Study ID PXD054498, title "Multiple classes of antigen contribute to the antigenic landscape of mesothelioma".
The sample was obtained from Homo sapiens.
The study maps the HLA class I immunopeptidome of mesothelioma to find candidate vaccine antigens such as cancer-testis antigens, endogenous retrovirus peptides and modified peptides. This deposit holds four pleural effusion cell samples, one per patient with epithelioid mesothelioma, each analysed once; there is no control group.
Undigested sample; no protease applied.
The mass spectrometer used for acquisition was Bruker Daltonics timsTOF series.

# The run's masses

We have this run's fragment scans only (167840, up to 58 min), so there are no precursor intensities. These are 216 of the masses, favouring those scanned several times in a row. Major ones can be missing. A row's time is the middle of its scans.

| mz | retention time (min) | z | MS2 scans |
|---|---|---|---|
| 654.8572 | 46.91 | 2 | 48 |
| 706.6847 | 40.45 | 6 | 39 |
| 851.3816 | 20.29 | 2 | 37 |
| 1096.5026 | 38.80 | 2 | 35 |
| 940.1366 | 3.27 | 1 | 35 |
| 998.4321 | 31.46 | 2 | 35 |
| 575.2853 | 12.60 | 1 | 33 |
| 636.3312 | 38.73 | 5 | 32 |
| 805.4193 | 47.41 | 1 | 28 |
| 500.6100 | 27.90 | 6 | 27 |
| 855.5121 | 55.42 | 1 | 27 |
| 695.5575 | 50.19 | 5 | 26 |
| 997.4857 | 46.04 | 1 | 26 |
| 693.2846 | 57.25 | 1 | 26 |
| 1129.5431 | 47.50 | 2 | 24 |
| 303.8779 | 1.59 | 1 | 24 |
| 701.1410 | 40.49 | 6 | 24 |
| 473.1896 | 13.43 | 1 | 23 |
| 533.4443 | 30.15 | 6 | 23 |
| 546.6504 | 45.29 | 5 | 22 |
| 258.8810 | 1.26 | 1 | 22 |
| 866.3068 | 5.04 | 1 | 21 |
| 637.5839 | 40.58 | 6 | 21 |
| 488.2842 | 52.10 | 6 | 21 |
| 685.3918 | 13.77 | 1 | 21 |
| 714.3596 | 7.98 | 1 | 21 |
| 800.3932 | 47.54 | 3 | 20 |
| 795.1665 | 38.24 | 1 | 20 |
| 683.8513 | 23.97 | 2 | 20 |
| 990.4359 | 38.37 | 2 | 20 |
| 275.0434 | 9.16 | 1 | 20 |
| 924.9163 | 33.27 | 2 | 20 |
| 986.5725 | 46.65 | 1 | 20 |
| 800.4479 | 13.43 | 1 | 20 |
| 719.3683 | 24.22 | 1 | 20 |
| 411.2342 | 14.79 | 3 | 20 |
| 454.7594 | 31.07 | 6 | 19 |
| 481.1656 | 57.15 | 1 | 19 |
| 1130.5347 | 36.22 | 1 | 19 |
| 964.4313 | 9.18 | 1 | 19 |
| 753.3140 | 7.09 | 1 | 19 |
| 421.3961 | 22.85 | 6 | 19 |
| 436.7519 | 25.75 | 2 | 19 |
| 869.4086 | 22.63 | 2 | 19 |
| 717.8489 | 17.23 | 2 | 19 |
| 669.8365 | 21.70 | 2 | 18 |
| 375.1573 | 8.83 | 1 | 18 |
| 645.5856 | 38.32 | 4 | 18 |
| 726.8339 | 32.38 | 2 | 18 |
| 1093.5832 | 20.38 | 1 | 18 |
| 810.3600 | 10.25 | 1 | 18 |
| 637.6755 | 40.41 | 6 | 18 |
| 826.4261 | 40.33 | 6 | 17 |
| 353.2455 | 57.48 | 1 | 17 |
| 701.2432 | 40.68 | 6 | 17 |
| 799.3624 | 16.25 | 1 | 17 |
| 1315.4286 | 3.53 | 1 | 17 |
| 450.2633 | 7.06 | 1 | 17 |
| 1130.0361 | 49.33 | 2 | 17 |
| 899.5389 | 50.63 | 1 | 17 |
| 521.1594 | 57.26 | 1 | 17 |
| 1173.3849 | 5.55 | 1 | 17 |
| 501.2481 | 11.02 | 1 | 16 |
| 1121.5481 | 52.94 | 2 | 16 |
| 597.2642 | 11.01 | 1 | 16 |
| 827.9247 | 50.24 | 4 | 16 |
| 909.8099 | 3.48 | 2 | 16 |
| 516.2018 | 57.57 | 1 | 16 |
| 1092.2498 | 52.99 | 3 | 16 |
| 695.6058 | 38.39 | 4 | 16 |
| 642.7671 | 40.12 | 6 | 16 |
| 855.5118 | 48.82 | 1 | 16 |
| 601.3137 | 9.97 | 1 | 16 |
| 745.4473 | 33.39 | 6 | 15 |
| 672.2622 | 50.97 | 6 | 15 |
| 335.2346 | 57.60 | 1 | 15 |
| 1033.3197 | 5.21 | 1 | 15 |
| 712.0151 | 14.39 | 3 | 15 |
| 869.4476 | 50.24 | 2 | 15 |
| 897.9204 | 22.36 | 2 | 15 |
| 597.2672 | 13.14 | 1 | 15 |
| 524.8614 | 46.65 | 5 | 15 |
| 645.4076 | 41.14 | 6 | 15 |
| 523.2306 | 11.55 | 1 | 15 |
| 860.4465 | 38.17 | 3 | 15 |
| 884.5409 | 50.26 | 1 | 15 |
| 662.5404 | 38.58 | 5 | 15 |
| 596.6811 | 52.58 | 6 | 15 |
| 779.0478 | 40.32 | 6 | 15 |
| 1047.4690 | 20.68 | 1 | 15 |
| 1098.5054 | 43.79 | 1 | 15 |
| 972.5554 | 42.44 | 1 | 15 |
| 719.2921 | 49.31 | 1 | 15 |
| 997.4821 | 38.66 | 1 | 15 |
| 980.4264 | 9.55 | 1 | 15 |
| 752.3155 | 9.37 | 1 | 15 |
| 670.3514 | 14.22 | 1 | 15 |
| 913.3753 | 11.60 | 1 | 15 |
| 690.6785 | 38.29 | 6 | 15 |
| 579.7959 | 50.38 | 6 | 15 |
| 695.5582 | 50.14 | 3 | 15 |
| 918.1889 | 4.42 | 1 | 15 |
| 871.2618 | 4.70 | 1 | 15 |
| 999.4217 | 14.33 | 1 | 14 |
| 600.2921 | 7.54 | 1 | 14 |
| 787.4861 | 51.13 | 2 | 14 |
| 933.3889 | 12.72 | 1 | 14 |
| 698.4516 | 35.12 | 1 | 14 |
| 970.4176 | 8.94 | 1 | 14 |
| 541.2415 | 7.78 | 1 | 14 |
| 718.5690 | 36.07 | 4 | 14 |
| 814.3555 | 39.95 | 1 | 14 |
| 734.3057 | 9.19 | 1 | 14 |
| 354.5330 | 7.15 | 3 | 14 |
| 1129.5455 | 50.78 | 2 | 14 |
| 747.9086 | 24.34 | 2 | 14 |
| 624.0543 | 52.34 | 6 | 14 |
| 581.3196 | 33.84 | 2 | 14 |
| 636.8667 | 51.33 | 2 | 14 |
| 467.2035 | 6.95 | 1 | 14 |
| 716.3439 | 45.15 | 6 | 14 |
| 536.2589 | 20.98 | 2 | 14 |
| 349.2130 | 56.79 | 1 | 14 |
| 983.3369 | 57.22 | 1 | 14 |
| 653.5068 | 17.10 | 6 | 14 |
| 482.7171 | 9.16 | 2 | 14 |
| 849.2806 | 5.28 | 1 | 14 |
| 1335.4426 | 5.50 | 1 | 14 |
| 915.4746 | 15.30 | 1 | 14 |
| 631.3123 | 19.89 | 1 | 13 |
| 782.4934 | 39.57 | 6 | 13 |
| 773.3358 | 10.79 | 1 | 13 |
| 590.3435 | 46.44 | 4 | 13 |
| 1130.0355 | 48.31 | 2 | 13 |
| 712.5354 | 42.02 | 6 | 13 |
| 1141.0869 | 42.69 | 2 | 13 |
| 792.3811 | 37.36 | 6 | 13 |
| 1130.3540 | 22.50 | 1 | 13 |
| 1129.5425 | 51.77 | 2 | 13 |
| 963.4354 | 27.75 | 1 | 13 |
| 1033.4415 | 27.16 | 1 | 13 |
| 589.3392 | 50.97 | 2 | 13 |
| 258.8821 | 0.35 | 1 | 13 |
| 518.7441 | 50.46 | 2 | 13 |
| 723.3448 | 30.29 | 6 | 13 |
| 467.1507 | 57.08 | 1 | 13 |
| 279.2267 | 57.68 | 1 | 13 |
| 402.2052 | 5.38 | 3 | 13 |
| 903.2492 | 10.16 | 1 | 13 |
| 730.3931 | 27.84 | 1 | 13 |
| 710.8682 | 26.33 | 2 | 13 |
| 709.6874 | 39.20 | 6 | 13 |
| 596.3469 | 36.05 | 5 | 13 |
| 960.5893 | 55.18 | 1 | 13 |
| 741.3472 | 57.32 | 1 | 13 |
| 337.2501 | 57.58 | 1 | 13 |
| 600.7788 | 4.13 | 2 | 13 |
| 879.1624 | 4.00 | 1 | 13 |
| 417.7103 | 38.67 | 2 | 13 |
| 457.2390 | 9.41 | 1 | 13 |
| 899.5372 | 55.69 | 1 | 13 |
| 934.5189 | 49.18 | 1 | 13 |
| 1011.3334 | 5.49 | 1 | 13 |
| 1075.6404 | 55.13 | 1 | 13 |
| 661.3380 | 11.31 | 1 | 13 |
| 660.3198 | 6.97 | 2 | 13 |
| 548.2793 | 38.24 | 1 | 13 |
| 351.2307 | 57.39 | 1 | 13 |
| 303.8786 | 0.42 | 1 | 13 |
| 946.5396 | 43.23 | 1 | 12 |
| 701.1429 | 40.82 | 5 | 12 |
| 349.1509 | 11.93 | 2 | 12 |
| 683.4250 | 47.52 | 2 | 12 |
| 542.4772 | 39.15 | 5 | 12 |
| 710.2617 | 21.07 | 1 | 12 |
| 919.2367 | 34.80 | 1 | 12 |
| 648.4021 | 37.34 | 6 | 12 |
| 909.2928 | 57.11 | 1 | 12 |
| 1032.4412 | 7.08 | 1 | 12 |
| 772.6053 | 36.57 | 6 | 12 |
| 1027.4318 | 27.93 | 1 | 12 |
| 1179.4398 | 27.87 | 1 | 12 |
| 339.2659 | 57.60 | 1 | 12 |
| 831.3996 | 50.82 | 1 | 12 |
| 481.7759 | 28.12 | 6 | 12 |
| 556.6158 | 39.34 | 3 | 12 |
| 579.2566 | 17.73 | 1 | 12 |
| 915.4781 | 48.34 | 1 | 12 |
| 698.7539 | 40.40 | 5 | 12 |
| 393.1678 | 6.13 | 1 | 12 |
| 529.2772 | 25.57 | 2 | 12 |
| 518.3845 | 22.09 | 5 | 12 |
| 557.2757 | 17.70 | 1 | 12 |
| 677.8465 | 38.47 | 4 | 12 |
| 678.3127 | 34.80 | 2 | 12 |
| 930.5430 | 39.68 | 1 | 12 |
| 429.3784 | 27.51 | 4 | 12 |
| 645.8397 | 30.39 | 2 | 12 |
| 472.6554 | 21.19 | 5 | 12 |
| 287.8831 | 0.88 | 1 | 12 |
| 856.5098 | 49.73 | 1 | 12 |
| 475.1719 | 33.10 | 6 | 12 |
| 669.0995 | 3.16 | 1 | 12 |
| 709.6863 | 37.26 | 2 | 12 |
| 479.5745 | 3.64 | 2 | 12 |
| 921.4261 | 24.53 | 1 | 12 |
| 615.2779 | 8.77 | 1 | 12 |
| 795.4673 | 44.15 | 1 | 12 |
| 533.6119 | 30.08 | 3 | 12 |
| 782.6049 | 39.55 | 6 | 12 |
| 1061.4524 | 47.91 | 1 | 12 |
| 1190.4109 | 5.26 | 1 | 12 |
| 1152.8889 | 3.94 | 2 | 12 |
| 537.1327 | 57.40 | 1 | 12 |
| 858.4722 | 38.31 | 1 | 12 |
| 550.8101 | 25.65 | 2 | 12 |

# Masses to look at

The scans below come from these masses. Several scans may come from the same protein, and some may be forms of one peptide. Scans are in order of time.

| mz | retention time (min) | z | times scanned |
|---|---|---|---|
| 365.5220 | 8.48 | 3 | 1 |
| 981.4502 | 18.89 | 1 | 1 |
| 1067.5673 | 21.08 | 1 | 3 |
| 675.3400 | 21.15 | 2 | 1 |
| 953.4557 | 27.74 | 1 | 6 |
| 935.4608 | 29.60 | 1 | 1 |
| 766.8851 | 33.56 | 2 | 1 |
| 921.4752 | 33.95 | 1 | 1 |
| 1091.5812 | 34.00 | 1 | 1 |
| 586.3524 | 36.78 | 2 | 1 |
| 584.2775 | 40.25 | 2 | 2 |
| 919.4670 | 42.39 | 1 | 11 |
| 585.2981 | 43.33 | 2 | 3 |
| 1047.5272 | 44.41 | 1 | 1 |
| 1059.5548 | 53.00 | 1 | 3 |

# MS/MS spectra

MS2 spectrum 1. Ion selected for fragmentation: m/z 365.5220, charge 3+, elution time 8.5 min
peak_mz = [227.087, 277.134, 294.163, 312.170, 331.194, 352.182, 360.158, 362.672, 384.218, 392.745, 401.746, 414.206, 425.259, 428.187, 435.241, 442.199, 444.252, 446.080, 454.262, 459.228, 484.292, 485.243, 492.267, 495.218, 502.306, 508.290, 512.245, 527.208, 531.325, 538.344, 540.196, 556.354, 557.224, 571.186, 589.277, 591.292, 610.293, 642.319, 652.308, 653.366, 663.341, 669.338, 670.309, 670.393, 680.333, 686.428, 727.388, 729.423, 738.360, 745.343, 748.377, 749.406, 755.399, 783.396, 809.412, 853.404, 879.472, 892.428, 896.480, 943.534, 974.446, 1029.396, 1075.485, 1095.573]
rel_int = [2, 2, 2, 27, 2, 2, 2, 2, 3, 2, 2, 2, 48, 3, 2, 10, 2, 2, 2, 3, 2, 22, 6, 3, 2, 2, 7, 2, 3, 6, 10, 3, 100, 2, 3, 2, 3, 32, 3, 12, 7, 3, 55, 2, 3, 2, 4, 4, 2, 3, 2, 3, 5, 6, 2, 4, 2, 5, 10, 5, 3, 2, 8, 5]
Putative peptide: not identified

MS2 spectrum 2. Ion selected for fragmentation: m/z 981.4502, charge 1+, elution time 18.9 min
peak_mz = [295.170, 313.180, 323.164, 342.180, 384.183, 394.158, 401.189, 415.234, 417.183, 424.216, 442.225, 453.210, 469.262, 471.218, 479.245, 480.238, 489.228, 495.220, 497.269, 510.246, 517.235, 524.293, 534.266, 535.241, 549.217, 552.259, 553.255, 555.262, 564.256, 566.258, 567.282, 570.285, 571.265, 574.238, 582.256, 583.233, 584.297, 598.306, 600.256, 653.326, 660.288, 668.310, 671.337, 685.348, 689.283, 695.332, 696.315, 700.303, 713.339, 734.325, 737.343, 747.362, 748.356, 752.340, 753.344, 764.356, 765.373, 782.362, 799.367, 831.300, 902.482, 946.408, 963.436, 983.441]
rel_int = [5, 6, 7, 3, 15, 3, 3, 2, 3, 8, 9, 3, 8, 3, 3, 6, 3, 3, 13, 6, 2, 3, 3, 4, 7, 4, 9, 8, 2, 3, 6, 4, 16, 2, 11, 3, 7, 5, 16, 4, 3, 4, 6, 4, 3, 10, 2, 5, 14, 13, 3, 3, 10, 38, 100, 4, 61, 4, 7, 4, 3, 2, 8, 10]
Putative peptide: SEPSAQLSY
Estimated probability: 0.99
Close rivals: -
Protein: Exocyst complex component 4 (EXOC4, Q96A65)
Fragment annotation: 510.246 y4, 668.310 y6, 765.373 y7, 600.256 b6, 713.339 b7, 564.256 y5-NH3, 747.362 y7-H2O, 748.356 y7-NH3, 582.256 b6-H2O, 583.233 b6-NH3, 695.332 b7-H2O, 696.315 b7-NH3, 782.362 b8-H2O, 685.348 a7, 963.436 precursor-H2O, 313.180 internal AQL, 384.183 internal PSAQ, 497.269 internal PSAQL, 584.297 internal PSAQLS

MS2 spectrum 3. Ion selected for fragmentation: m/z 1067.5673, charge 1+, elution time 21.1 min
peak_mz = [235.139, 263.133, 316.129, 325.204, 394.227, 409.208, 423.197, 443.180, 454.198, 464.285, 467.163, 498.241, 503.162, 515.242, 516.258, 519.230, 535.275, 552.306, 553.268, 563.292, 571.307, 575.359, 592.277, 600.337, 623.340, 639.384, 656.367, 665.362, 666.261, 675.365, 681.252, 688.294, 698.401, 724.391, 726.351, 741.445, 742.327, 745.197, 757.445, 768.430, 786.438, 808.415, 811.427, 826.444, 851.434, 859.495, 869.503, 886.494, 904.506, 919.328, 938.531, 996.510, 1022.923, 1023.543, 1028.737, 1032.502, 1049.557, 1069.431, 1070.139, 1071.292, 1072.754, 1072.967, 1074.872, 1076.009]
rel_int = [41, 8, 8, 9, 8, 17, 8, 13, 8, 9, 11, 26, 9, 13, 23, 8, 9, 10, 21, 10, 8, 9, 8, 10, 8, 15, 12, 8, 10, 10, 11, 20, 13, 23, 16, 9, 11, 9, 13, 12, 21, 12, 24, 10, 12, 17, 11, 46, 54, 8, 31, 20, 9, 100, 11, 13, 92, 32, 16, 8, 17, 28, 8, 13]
Putative peptide: ELTTAIRTY
Estimated probability: 0.99
Close rivals: -
Protein: Exocyst complex component 4 (EXOC4, Q96A65)
Fragment annotation: 552.306 y4, 623.340 y5, 724.391 y6, 938.531 y8, 516.258 b5, 886.494 b8, 535.275 y4-NH3, 808.415 y7-NH3, 498.241 b5-H2O, 768.430 b7-NH3, 1049.557 precursor-H2O

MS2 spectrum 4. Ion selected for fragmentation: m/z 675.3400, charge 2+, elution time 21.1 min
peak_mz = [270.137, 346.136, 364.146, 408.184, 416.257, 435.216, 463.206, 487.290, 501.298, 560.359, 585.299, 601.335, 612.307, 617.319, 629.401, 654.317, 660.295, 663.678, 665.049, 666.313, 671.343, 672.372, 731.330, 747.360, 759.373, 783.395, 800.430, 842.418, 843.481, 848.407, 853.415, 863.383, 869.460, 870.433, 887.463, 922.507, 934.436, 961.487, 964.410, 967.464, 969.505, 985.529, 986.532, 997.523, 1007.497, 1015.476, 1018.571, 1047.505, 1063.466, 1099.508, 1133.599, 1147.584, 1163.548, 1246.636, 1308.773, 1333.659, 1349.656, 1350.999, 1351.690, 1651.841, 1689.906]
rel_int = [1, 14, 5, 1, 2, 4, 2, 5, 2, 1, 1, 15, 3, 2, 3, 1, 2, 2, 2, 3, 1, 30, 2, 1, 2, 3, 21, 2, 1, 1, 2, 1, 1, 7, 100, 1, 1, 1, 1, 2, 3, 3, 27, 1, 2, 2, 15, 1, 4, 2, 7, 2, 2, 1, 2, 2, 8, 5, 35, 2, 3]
Putative peptide: DTFVSQANALQR
Estimated probability: 0.99
Close rivals: -
Protein: Putative ATP-dependent RNA helicase DHX57 (DHX57, Q6P158)
Fragment annotation: 416.257 y3, 487.290 y4, 601.335 y5, 672.372 y6, 800.430 y7, 887.463 y8, 986.532 y9, 1133.599 y10, 364.146 b3, 463.206 b4, 863.383 b8, 1047.505 b10, 783.395 y7-NH3, 869.460 y8-H2O, 870.433 y8-NH3, 969.505 y9-NH3, 346.136 b3-H2O, 660.295 b6-H2O, 731.330 b7-H2O, 435.216 a4, 1349.656 precursor

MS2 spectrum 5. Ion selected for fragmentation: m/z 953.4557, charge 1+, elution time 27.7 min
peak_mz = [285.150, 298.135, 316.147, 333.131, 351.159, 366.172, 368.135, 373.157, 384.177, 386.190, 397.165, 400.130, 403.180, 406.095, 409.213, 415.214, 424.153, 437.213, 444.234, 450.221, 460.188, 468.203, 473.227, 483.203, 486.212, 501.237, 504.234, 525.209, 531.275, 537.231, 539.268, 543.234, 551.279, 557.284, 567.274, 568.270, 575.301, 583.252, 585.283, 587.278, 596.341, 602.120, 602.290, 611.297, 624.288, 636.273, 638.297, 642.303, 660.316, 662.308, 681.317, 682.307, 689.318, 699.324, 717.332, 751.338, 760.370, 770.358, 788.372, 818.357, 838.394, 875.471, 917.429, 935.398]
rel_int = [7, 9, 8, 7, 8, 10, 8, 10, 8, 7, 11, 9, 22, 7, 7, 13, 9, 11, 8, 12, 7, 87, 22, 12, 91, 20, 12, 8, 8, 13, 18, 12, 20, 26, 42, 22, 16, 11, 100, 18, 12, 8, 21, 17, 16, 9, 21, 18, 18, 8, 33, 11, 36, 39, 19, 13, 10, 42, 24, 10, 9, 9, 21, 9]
Putative peptide: DTVSTVGGAF
Estimated probability: 0.99
Close rivals: -
Protein: Ras-related protein Rab-20 (RAB20, Q9NX57)
Fragment annotation: 351.159 y4, 450.221 y5, 551.279 y6, 638.297 y7, 316.147 b3, 403.180 b4, 504.234 b5, 660.316 b7, 717.332 b8, 788.372 b9, 486.212 b5-H2O, 585.283 b6-H2O, 642.303 b7-H2O, 699.324 b8-H2O, 770.358 b9-H2O, 760.370 a9, 285.150 internal VGGA

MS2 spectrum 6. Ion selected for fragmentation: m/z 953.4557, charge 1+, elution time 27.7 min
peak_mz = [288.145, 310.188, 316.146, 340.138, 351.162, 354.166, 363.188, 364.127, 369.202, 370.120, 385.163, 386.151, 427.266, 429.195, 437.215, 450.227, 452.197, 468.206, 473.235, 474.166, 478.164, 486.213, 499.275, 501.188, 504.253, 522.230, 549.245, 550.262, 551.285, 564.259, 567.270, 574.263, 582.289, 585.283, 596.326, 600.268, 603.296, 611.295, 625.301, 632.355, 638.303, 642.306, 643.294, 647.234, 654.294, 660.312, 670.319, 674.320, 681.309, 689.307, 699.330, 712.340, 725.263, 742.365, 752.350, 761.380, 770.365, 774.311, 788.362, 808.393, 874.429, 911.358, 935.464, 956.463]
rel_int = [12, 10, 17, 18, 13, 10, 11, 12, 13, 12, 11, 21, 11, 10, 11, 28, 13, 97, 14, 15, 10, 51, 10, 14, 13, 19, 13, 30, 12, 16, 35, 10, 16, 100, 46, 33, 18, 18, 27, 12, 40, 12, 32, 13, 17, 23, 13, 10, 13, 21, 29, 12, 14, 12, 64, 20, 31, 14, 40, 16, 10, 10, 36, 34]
The same precursor as scan 5 and at about the same time. Recurring here: scan 5's b3, b7, b9, y4, y5, y6 and y7.
Putative peptide: DTVSTVGGAF
Estimated probability: 0.99
Close rivals: -
Protein: Ras-related protein Rab-20 (RAB20, Q9NX57)
Fragment annotation: 351.162 y4, 450.227 y5, 551.285 y6, 638.303 y7, 316.146 b3, 603.296 b6, 660.312 b7, 788.362 b9, 486.213 b5-H2O, 585.283 b6-H2O, 642.306 b7-H2O, 699.330 b8-H2O, 770.365 b9-H2O, 288.145 a3

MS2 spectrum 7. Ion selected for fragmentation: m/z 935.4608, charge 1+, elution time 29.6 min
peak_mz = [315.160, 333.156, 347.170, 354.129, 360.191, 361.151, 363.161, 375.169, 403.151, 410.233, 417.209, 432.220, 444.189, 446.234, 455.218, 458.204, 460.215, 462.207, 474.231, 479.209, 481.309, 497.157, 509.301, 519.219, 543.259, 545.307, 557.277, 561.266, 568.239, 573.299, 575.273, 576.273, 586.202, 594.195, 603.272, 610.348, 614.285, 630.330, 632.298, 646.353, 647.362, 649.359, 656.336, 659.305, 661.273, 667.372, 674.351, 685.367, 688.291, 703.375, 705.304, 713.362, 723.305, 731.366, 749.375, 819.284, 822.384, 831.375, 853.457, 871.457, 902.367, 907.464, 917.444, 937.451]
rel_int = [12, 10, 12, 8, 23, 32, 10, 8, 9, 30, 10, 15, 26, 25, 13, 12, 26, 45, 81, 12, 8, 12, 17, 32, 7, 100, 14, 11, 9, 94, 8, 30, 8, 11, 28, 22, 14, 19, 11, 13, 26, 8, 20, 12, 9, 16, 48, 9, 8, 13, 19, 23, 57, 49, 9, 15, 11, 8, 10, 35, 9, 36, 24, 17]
Putative peptide: IVM(ox)GGVTGW
Estimated probability: 0.99
Close rivals: -
Protein: FUN14 domain-containing protein 1 (FUNDC1, Q8IVP5)
Fragment annotation: 363.161 y3, 576.273 y6, 723.305 y7, 822.384 y8, 360.191 b3, 417.209 b4, 474.231 b5, 573.299 b6, 674.351 b7, 731.366 b8, 659.305 y7-CH4SO, 705.304 y7-H2O, 410.233 b5-CH4SO, 509.301 b6-CH4SO, 610.348 b7-CH4SO, 656.336 b7-H2O, 667.372 b8-CH4SO, 713.362 b8-H2O, 446.234 a5, 545.307 a6, 646.353 a7, 703.375 a8, 871.457 precursor-CH4SO, 917.444 precursor-H2O, 315.160 internal GGVT, 361.151 internal VM(ox)GG

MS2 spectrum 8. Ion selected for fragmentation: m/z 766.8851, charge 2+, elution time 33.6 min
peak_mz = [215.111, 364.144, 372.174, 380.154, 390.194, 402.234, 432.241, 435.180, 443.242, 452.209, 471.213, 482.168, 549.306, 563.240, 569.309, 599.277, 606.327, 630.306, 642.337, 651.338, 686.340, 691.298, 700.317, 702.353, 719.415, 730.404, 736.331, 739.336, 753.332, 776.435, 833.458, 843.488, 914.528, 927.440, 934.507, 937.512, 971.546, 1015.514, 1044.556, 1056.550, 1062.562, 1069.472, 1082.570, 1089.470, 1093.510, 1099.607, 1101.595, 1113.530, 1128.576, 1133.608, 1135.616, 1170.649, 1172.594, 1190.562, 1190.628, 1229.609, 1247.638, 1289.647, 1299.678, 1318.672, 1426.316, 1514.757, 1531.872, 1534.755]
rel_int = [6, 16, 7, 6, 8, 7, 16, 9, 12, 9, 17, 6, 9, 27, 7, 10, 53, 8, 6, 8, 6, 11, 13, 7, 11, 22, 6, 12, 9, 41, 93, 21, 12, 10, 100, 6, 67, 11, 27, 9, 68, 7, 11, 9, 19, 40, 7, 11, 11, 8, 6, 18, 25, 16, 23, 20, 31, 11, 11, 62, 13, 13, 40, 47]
Putative peptide: DVAGGAQTGGLGFNLR
Estimated probability: 0.99
Close rivals: -
Protein: Tyrosine-protein phosphatase non-receptor type 18 (PTPN18, Q99952)
Fragment annotation: 402.234 y3, 549.306 y4, 606.327 y5, 719.415 y6, 776.435 y7, 833.458 y8, 934.507 y9, 1062.562 y10, 1133.608 y11, 1190.628 y12, 1247.638 y13, 1318.672 y14, 471.213 b6, 599.277 b7, 700.317 b8, 927.440 b11, 1044.556 y10-H2O, 1172.594 y12-H2O, 1229.609 y13-H2O, 651.338 y14-NH3 2+, 739.336 b9-H2O, 1113.530 b13-H2O
Looks chimeric with: SFEAQGALANIAVDK/2 at m/z 767.39, with 364.144 b3, 432.241 y4, 435.180 b4, 563.240 b5, 691.298 b7, 730.404 y7, 843.488 y8, 914.528 y9, 971.546 y10, 1099.607 y11, 1170.649 y12, 1299.678 y13

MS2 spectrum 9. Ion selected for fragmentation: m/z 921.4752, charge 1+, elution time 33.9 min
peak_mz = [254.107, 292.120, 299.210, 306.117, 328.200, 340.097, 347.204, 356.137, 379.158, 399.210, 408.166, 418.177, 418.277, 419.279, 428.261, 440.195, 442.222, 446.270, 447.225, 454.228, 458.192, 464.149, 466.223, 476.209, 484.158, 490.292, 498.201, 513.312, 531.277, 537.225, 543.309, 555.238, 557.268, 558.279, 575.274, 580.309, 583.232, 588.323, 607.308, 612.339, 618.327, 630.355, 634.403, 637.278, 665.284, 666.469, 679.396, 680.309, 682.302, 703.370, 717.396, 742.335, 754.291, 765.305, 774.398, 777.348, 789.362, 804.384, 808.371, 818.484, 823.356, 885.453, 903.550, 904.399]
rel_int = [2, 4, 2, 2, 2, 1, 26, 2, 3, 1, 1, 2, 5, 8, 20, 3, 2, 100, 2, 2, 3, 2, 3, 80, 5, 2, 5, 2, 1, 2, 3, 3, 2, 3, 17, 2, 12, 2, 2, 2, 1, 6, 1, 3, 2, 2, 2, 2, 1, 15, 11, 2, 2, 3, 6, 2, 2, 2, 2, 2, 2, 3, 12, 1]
Putative peptide: FAKVPSSW
Estimated probability: 0.99
Close rivals: -
Protein: Schlafen family member 5 (SLFN5, Q08AF3)
Fragment annotation: 292.120 y2, 379.158 y3, 476.209 y4, 575.274 y5, 703.370 y6, 774.398 y7, 347.204 b3, 446.270 b4, 630.355 b6, 717.396 b7, 458.192 y4-H2O, 557.268 y5-H2O, 428.261 b4-H2O, 612.339 b6-H2O, 418.277 a4, 299.210 internal AKV

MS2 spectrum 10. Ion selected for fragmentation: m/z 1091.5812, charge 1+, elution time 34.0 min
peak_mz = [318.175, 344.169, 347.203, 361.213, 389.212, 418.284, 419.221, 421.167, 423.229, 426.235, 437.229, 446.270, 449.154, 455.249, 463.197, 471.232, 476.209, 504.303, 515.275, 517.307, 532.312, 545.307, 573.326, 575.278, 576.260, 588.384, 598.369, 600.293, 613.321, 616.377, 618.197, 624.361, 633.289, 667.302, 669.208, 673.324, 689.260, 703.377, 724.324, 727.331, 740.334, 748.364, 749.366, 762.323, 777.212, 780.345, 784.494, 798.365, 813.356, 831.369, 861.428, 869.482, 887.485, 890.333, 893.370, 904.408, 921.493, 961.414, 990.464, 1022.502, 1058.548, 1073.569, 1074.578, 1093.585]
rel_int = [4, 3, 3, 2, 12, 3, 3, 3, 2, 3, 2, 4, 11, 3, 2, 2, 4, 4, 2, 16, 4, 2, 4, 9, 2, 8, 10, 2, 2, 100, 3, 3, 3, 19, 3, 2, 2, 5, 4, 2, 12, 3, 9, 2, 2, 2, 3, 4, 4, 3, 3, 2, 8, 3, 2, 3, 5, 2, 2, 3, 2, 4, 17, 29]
Relative to scan 9, this peptide measures about 170.11 Da heavier. The peaks in common include scan 9's y4, y5 and y6. Moved by the same mass: scan 9's b3 to 517.307 (b5 here), b4 to 616.377 (b6 here), b7 to 887.485 (b9 here).
Putative peptide: AVFAKVPSSW
Estimated probability: 0.99
Close rivals: -
Protein: Schlafen family member 5 (SLFN5, Q08AF3)
Fragment annotation: 476.209 y4, 575.278 y5, 703.377 y6, 921.493 y8, 318.175 b3, 389.212 b4, 517.307 b5, 616.377 b6, 887.485 b9, 598.369 b6-H2O, 869.482 b9-H2O, 588.384 a6, 1073.569 precursor-H2O, 1074.578 precursor-NH3, 347.203 internal FAK, 446.270 internal VFAK

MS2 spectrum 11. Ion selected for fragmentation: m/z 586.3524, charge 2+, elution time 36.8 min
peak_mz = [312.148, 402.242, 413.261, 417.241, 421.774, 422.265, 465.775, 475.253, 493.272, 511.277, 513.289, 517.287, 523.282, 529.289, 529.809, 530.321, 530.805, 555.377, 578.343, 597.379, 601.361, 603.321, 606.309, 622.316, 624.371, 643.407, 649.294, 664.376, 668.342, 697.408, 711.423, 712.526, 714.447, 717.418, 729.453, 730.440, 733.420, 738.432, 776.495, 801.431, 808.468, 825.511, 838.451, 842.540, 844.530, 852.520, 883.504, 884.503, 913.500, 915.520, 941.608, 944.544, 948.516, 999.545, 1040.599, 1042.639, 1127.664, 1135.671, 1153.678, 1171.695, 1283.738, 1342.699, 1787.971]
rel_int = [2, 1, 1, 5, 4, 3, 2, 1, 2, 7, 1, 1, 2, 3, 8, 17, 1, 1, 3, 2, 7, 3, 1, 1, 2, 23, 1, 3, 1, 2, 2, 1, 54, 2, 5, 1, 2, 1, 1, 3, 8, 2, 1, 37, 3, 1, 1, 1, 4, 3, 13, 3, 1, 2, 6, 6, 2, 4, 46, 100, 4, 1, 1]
Putative peptide: ETVKAIIERL
Estimated probability: 0.99
Close rivals: -
Protein: Exocyst complex component 4 (EXOC4, Q96A65)
Fragment annotation: 417.241 y3, 530.321 y4, 643.407 y5, 714.447 y6, 842.540 y7, 421.774 y7 2+, 941.608 y8, 1042.639 y9, 529.289 b5, 884.503 b8, 1040.599 b9, 513.289 y4-NH3, 697.408 y6-NH3, 825.511 y7-NH3, 413.261 y7-NH3 2+, 312.148 b3-H2O, 511.277 b5-H2O, 624.371 b6-H2O, 738.432 b7-NH3, 1171.695 precursor

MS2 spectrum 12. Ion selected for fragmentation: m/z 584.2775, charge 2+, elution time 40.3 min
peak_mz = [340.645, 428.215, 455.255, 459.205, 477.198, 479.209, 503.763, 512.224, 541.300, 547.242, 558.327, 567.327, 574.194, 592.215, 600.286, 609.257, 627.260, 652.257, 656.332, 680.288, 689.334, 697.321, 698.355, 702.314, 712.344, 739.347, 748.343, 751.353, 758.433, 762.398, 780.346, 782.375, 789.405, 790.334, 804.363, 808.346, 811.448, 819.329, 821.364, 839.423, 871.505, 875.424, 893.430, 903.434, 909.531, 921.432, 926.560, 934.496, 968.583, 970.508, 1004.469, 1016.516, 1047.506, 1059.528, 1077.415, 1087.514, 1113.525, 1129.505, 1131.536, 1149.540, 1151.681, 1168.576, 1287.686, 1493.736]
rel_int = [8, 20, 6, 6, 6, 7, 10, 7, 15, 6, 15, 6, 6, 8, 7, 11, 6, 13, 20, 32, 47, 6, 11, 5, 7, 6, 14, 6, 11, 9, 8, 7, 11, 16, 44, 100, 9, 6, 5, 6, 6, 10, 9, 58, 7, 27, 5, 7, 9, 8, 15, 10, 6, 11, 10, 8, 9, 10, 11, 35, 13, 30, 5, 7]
Putative peptide: YTVDGFRYF
Estimated probability: 0.95
Close rivals: -
Protein: Methionine--tRNA ligase, mitochondrial (MARS2, Q96GW9)
Fragment annotation: 689.334 y5, 804.363 y6, 903.434 y7, 1004.469 y8, 479.209 b4

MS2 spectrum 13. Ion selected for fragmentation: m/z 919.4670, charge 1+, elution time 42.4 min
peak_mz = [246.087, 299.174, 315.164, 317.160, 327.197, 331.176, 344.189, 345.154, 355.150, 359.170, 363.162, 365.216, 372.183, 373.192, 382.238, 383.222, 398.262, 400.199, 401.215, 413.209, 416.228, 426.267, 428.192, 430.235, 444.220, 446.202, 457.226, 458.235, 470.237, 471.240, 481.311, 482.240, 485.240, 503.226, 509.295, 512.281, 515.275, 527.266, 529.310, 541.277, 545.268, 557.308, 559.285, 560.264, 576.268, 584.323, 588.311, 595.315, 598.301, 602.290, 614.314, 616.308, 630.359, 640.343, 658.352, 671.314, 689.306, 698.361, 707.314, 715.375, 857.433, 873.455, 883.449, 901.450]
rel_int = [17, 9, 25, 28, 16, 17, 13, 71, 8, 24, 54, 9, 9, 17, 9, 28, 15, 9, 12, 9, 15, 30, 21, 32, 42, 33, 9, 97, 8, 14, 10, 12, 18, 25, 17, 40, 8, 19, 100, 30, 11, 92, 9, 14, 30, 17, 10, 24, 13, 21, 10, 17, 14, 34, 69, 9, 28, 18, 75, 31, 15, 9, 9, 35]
Relative to scan 7, this peptide measures about 15.99 Da lighter. Shared peaks include that scan's y3 and y6. Shifted by that mass: that scan's b3 to 344.189, b4 to 401.215, b5 to 458.235, b6 to 557.308, b7 to 658.352.
Putative peptide: IVMGGVTGW
Estimated probability: 0.99
Close rivals: -
Protein: FUN14 domain-containing protein 1 (FUNDC1, Q8IVP5)
Fragment annotation: 363.162 y3, 576.268 y6, 707.314 y7, 344.189 b3, 401.215 b4, 458.235 b5, 557.308 b6, 658.352 b7, 715.375 b8, 345.154 y3-H2O, 444.220 y4-H2O, 689.306 y7-H2O, 640.343 b7-H2O, 529.310 a6, 630.359 a7, 901.450 precursor-H2O, 246.087 internal MGG, 315.164 internal GGVT

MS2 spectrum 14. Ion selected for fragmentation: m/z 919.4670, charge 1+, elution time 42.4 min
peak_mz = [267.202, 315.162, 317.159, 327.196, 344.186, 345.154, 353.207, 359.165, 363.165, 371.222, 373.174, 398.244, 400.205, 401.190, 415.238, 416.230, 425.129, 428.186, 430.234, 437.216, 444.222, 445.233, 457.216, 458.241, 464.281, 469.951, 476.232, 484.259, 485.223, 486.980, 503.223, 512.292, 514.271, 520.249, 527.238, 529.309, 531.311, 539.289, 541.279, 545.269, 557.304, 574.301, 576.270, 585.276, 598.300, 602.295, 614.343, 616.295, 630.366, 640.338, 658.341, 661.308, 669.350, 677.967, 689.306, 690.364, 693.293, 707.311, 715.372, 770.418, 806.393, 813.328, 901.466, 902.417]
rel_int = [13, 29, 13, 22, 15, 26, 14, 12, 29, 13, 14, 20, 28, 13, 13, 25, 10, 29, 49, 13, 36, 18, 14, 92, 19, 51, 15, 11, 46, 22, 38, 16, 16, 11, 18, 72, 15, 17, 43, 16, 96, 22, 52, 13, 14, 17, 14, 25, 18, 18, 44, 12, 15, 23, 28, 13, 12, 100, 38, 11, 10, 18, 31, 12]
Same precursor as scan 13 and at about the same time. Recurring here: that scan's b3, b5, b6, b7, b8, y3, y6 and y7.
Putative peptide: IVMGGVTGW
Estimated probability: 0.99
Close rivals: -
Protein: FUN14 domain-containing protein 1 (FUNDC1, Q8IVP5)
Fragment annotation: 363.165 y3, 576.270 y6, 707.311 y7, 806.393 y8, 344.186 b3, 458.241 b5, 557.304 b6, 658.341 b7, 715.372 b8, 345.154 y3-H2O, 444.222 y4-H2O, 689.306 y7-H2O, 539.289 b6-H2O, 640.338 b7-H2O, 529.309 a6, 630.366 a7, 901.466 precursor-H2O, 902.417 precursor-NH3, 315.162 internal GGVT, 445.233 y4-H2O iso1

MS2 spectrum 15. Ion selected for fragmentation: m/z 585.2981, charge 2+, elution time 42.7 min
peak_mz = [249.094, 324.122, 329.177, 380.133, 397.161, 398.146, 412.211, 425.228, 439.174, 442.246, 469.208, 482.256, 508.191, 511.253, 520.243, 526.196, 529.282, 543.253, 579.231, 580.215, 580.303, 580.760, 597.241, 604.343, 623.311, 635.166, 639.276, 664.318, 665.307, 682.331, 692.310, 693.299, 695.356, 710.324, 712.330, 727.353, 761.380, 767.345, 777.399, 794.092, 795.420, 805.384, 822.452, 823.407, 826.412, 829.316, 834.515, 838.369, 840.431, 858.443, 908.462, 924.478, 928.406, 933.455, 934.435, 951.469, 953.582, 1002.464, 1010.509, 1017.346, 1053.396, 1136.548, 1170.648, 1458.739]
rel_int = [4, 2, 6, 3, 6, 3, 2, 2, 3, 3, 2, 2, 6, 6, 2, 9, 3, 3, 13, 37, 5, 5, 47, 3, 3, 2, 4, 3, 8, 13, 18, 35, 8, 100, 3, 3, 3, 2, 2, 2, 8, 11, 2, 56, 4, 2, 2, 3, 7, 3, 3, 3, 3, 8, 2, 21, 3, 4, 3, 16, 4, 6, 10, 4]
Putative peptide: QHMEALLQSL
Estimated probability: 0.99
Close rivals: -
Protein: Schlafen family member 5 (SLFN5, Q08AF3) (or a close relative)
Fragment annotation: 397.161 b3, 526.196 b4, 597.241 b5, 710.324 b6, 823.407 b7, 412.211 b7 2+, 951.469 b8, 329.177 y3-H2O, 249.094 b2-NH3, 380.133 b3-NH3, 508.191 b4-H2O, 579.231 b5-H2O, 580.215 b5-NH3, 692.310 b6-H2O, 693.299 b6-NH3, 805.384 b7-H2O, 933.455 b8-H2O, 934.435 b8-NH3, 682.331 a6, 795.420 a7, 398.146 internal HME

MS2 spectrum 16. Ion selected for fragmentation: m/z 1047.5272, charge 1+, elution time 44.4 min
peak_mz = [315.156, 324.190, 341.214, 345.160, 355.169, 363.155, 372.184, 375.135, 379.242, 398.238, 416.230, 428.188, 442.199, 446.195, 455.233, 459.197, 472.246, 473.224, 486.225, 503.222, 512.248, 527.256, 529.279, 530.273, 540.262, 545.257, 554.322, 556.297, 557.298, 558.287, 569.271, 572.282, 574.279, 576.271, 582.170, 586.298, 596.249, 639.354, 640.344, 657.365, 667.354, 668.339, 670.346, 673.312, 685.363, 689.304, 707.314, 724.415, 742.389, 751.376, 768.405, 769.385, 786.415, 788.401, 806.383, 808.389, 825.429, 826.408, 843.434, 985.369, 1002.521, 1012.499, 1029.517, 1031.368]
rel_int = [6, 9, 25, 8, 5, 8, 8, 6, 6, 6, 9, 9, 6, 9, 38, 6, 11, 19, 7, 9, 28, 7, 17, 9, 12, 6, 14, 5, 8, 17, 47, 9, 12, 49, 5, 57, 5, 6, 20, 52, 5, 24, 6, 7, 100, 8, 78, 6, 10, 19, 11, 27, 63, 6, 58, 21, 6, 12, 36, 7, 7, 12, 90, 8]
Against scan 13, the neutral mass is about 128.06 Da heavier. The peaks in common include scan 13's y3, y6 and y7. Shifted by that mass: that scan's b3 to 472.246 (b4 here), b4 to 529.279 (b5 here), b5 to 586.298 (b6 here), b6 to 685.363 (b7 here), b7 to 786.415 (b8 here).
Putative peptide: QIVMGGVTGW
Estimated probability: 0.99
Close rivals: -
Protein: FUN14 domain-containing protein 1 (FUNDC1, Q8IVP5)
Fragment annotation: 363.155 y3, 576.271 y6, 707.314 y7, 806.383 y8, 341.214 b3, 472.246 b4, 529.279 b5, 586.298 b6, 685.363 b7, 786.415 b8, 843.434 b9, 689.304 y7-H2O, 512.248 b5-NH3, 569.271 b6-NH3, 667.354 b7-H2O, 668.339 b7-NH3, 768.405 b8-H2O, 769.385 b8-NH3, 825.429 b9-H2O, 826.408 b9-NH3, 657.365 a7, 1029.517 precursor-H2O, 345.160 internal VMGG, 530.273 b5 iso1

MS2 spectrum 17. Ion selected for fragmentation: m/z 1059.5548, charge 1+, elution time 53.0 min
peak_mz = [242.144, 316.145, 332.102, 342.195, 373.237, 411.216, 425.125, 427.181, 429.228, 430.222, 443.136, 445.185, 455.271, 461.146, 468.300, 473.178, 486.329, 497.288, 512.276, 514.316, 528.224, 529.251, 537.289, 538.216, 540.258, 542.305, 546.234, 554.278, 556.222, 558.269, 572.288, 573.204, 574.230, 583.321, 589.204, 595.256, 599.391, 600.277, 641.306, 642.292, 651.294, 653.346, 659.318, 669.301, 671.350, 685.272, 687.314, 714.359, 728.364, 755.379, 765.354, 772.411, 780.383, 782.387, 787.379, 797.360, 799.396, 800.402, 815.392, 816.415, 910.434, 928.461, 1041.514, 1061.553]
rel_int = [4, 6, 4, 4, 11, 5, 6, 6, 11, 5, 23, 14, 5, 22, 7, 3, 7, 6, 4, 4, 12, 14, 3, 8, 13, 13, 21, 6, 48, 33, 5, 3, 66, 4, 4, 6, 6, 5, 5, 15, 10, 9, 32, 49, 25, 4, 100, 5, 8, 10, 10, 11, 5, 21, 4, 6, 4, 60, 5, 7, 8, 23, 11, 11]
Putative peptide: EDSELLLQI
Estimated probability: 0.65
Close rivals: EESDLLLQI (confidence 0.20)
More than one peptide fits the precursor and some of the fragments.
Fragment annotation, taking the likeliest candidate: 373.237 y3, 486.329 y4, 599.391 y5, 332.102 b3, 461.146 b4, 574.230 b5, 687.314 b6, 800.402 b7, 928.461 b8, 242.144 y2-H2O, 443.136 b4-H2O, 556.222 b5-H2O, 669.301 b6-H2O, 782.387 b7-H2O, 910.434 b8-H2O, 546.234 a5, 659.318 a6, 772.411 a7, 1041.514 precursor-H2O, 445.185 internal DSEL

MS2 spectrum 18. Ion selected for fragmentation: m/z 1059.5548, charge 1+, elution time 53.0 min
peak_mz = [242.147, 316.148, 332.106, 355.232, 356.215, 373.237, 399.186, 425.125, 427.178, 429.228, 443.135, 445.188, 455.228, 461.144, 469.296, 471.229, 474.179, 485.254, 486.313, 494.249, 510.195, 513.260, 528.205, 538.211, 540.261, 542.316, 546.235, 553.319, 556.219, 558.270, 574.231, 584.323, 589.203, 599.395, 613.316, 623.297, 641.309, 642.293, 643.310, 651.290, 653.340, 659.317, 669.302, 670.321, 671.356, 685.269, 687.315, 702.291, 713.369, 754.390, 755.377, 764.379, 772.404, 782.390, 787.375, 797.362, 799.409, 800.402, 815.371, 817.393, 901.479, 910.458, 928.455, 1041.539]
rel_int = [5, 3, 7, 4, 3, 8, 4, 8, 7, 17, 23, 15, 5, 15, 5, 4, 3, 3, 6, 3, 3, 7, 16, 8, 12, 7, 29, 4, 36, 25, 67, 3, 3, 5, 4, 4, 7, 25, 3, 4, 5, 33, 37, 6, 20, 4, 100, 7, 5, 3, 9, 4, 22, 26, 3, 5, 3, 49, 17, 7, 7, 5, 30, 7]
Putative peptide: EDSELLLQI
Estimated probability: 0.80
Close rivals: EESDLLLQI (confidence 0.05)
More than one peptide fits the precursor and some of the fragments.
Fragment annotation, taking the likeliest candidate: 373.237 y3, 486.313 y4, 599.395 y5, 332.106 b3, 461.144 b4, 574.231 b5, 687.315 b6, 800.402 b7, 928.455 b8, 242.147 y2-H2O, 355.232 y3-H2O, 469.296 y4-NH3, 443.135 b4-H2O, 556.219 b5-H2O, 669.302 b6-H2O, 782.390 b7-H2O, 910.458 b8-H2O, 546.235 a5, 659.317 a6, 772.404 a7, 1041.539 precursor-H2O, 356.215 internal ELL, 445.188 internal DSEL

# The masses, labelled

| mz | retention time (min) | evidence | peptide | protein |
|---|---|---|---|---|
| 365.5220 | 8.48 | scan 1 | unassigned | - |
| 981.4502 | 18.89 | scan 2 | SEPSAQLSY | EXOC4 |
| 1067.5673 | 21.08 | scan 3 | ELTTAIRTY | EXOC4 |
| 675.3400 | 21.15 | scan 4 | DTFVSQANALQR | DHX57 |
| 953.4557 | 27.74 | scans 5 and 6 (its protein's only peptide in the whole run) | DTVSTVGGAF | RAB20 (rests on one peptide) |
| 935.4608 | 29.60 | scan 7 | IVM(ox)GGVTGW | FUNDC1 |
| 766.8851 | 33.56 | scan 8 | DVAGGAQTGGLGFNLR | PTPN18 |
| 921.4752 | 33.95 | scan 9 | FAKVPSSW | SLFN5 |
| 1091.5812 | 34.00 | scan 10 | AVFAKVPSSW | SLFN5 |
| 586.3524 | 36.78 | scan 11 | ETVKAIIERL | EXOC4 |
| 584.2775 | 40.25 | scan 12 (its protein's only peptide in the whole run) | YTVDGFRYF | MARS2 (rests on one peptide) |
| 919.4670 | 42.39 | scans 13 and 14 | IVMGGVTGW | FUNDC1 |
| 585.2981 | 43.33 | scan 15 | QHMEALLQSL | SLFN5 (or a close relative) |
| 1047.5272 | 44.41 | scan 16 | QIVMGGVTGW | FUNDC1 |
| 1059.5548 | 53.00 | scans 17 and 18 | EDSELLLQI (uncertain) | - |

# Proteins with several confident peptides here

- Scans 2, 3 and 11: 3 peptides of Exocyst complex component 4 (EXOC4, Q96A65). These scans cover residues 68-76, 294-303 and 410-418 of its 974 residues.
- Scans 7, 13, 14 and 16: 2 peptides of FUN14 domain-containing protein 1 (FUNDC1, Q8IVP5). These scans cover residues 53-62 of its 155 residues.
- Scans 9, 10 and 15: 3 peptides of Schlafen family member 5 (SLFN5, Q08AF3). These scans cover residues 304-313 and 524-533 of its 891 residues. 1 of the peptides could also come from a close relative.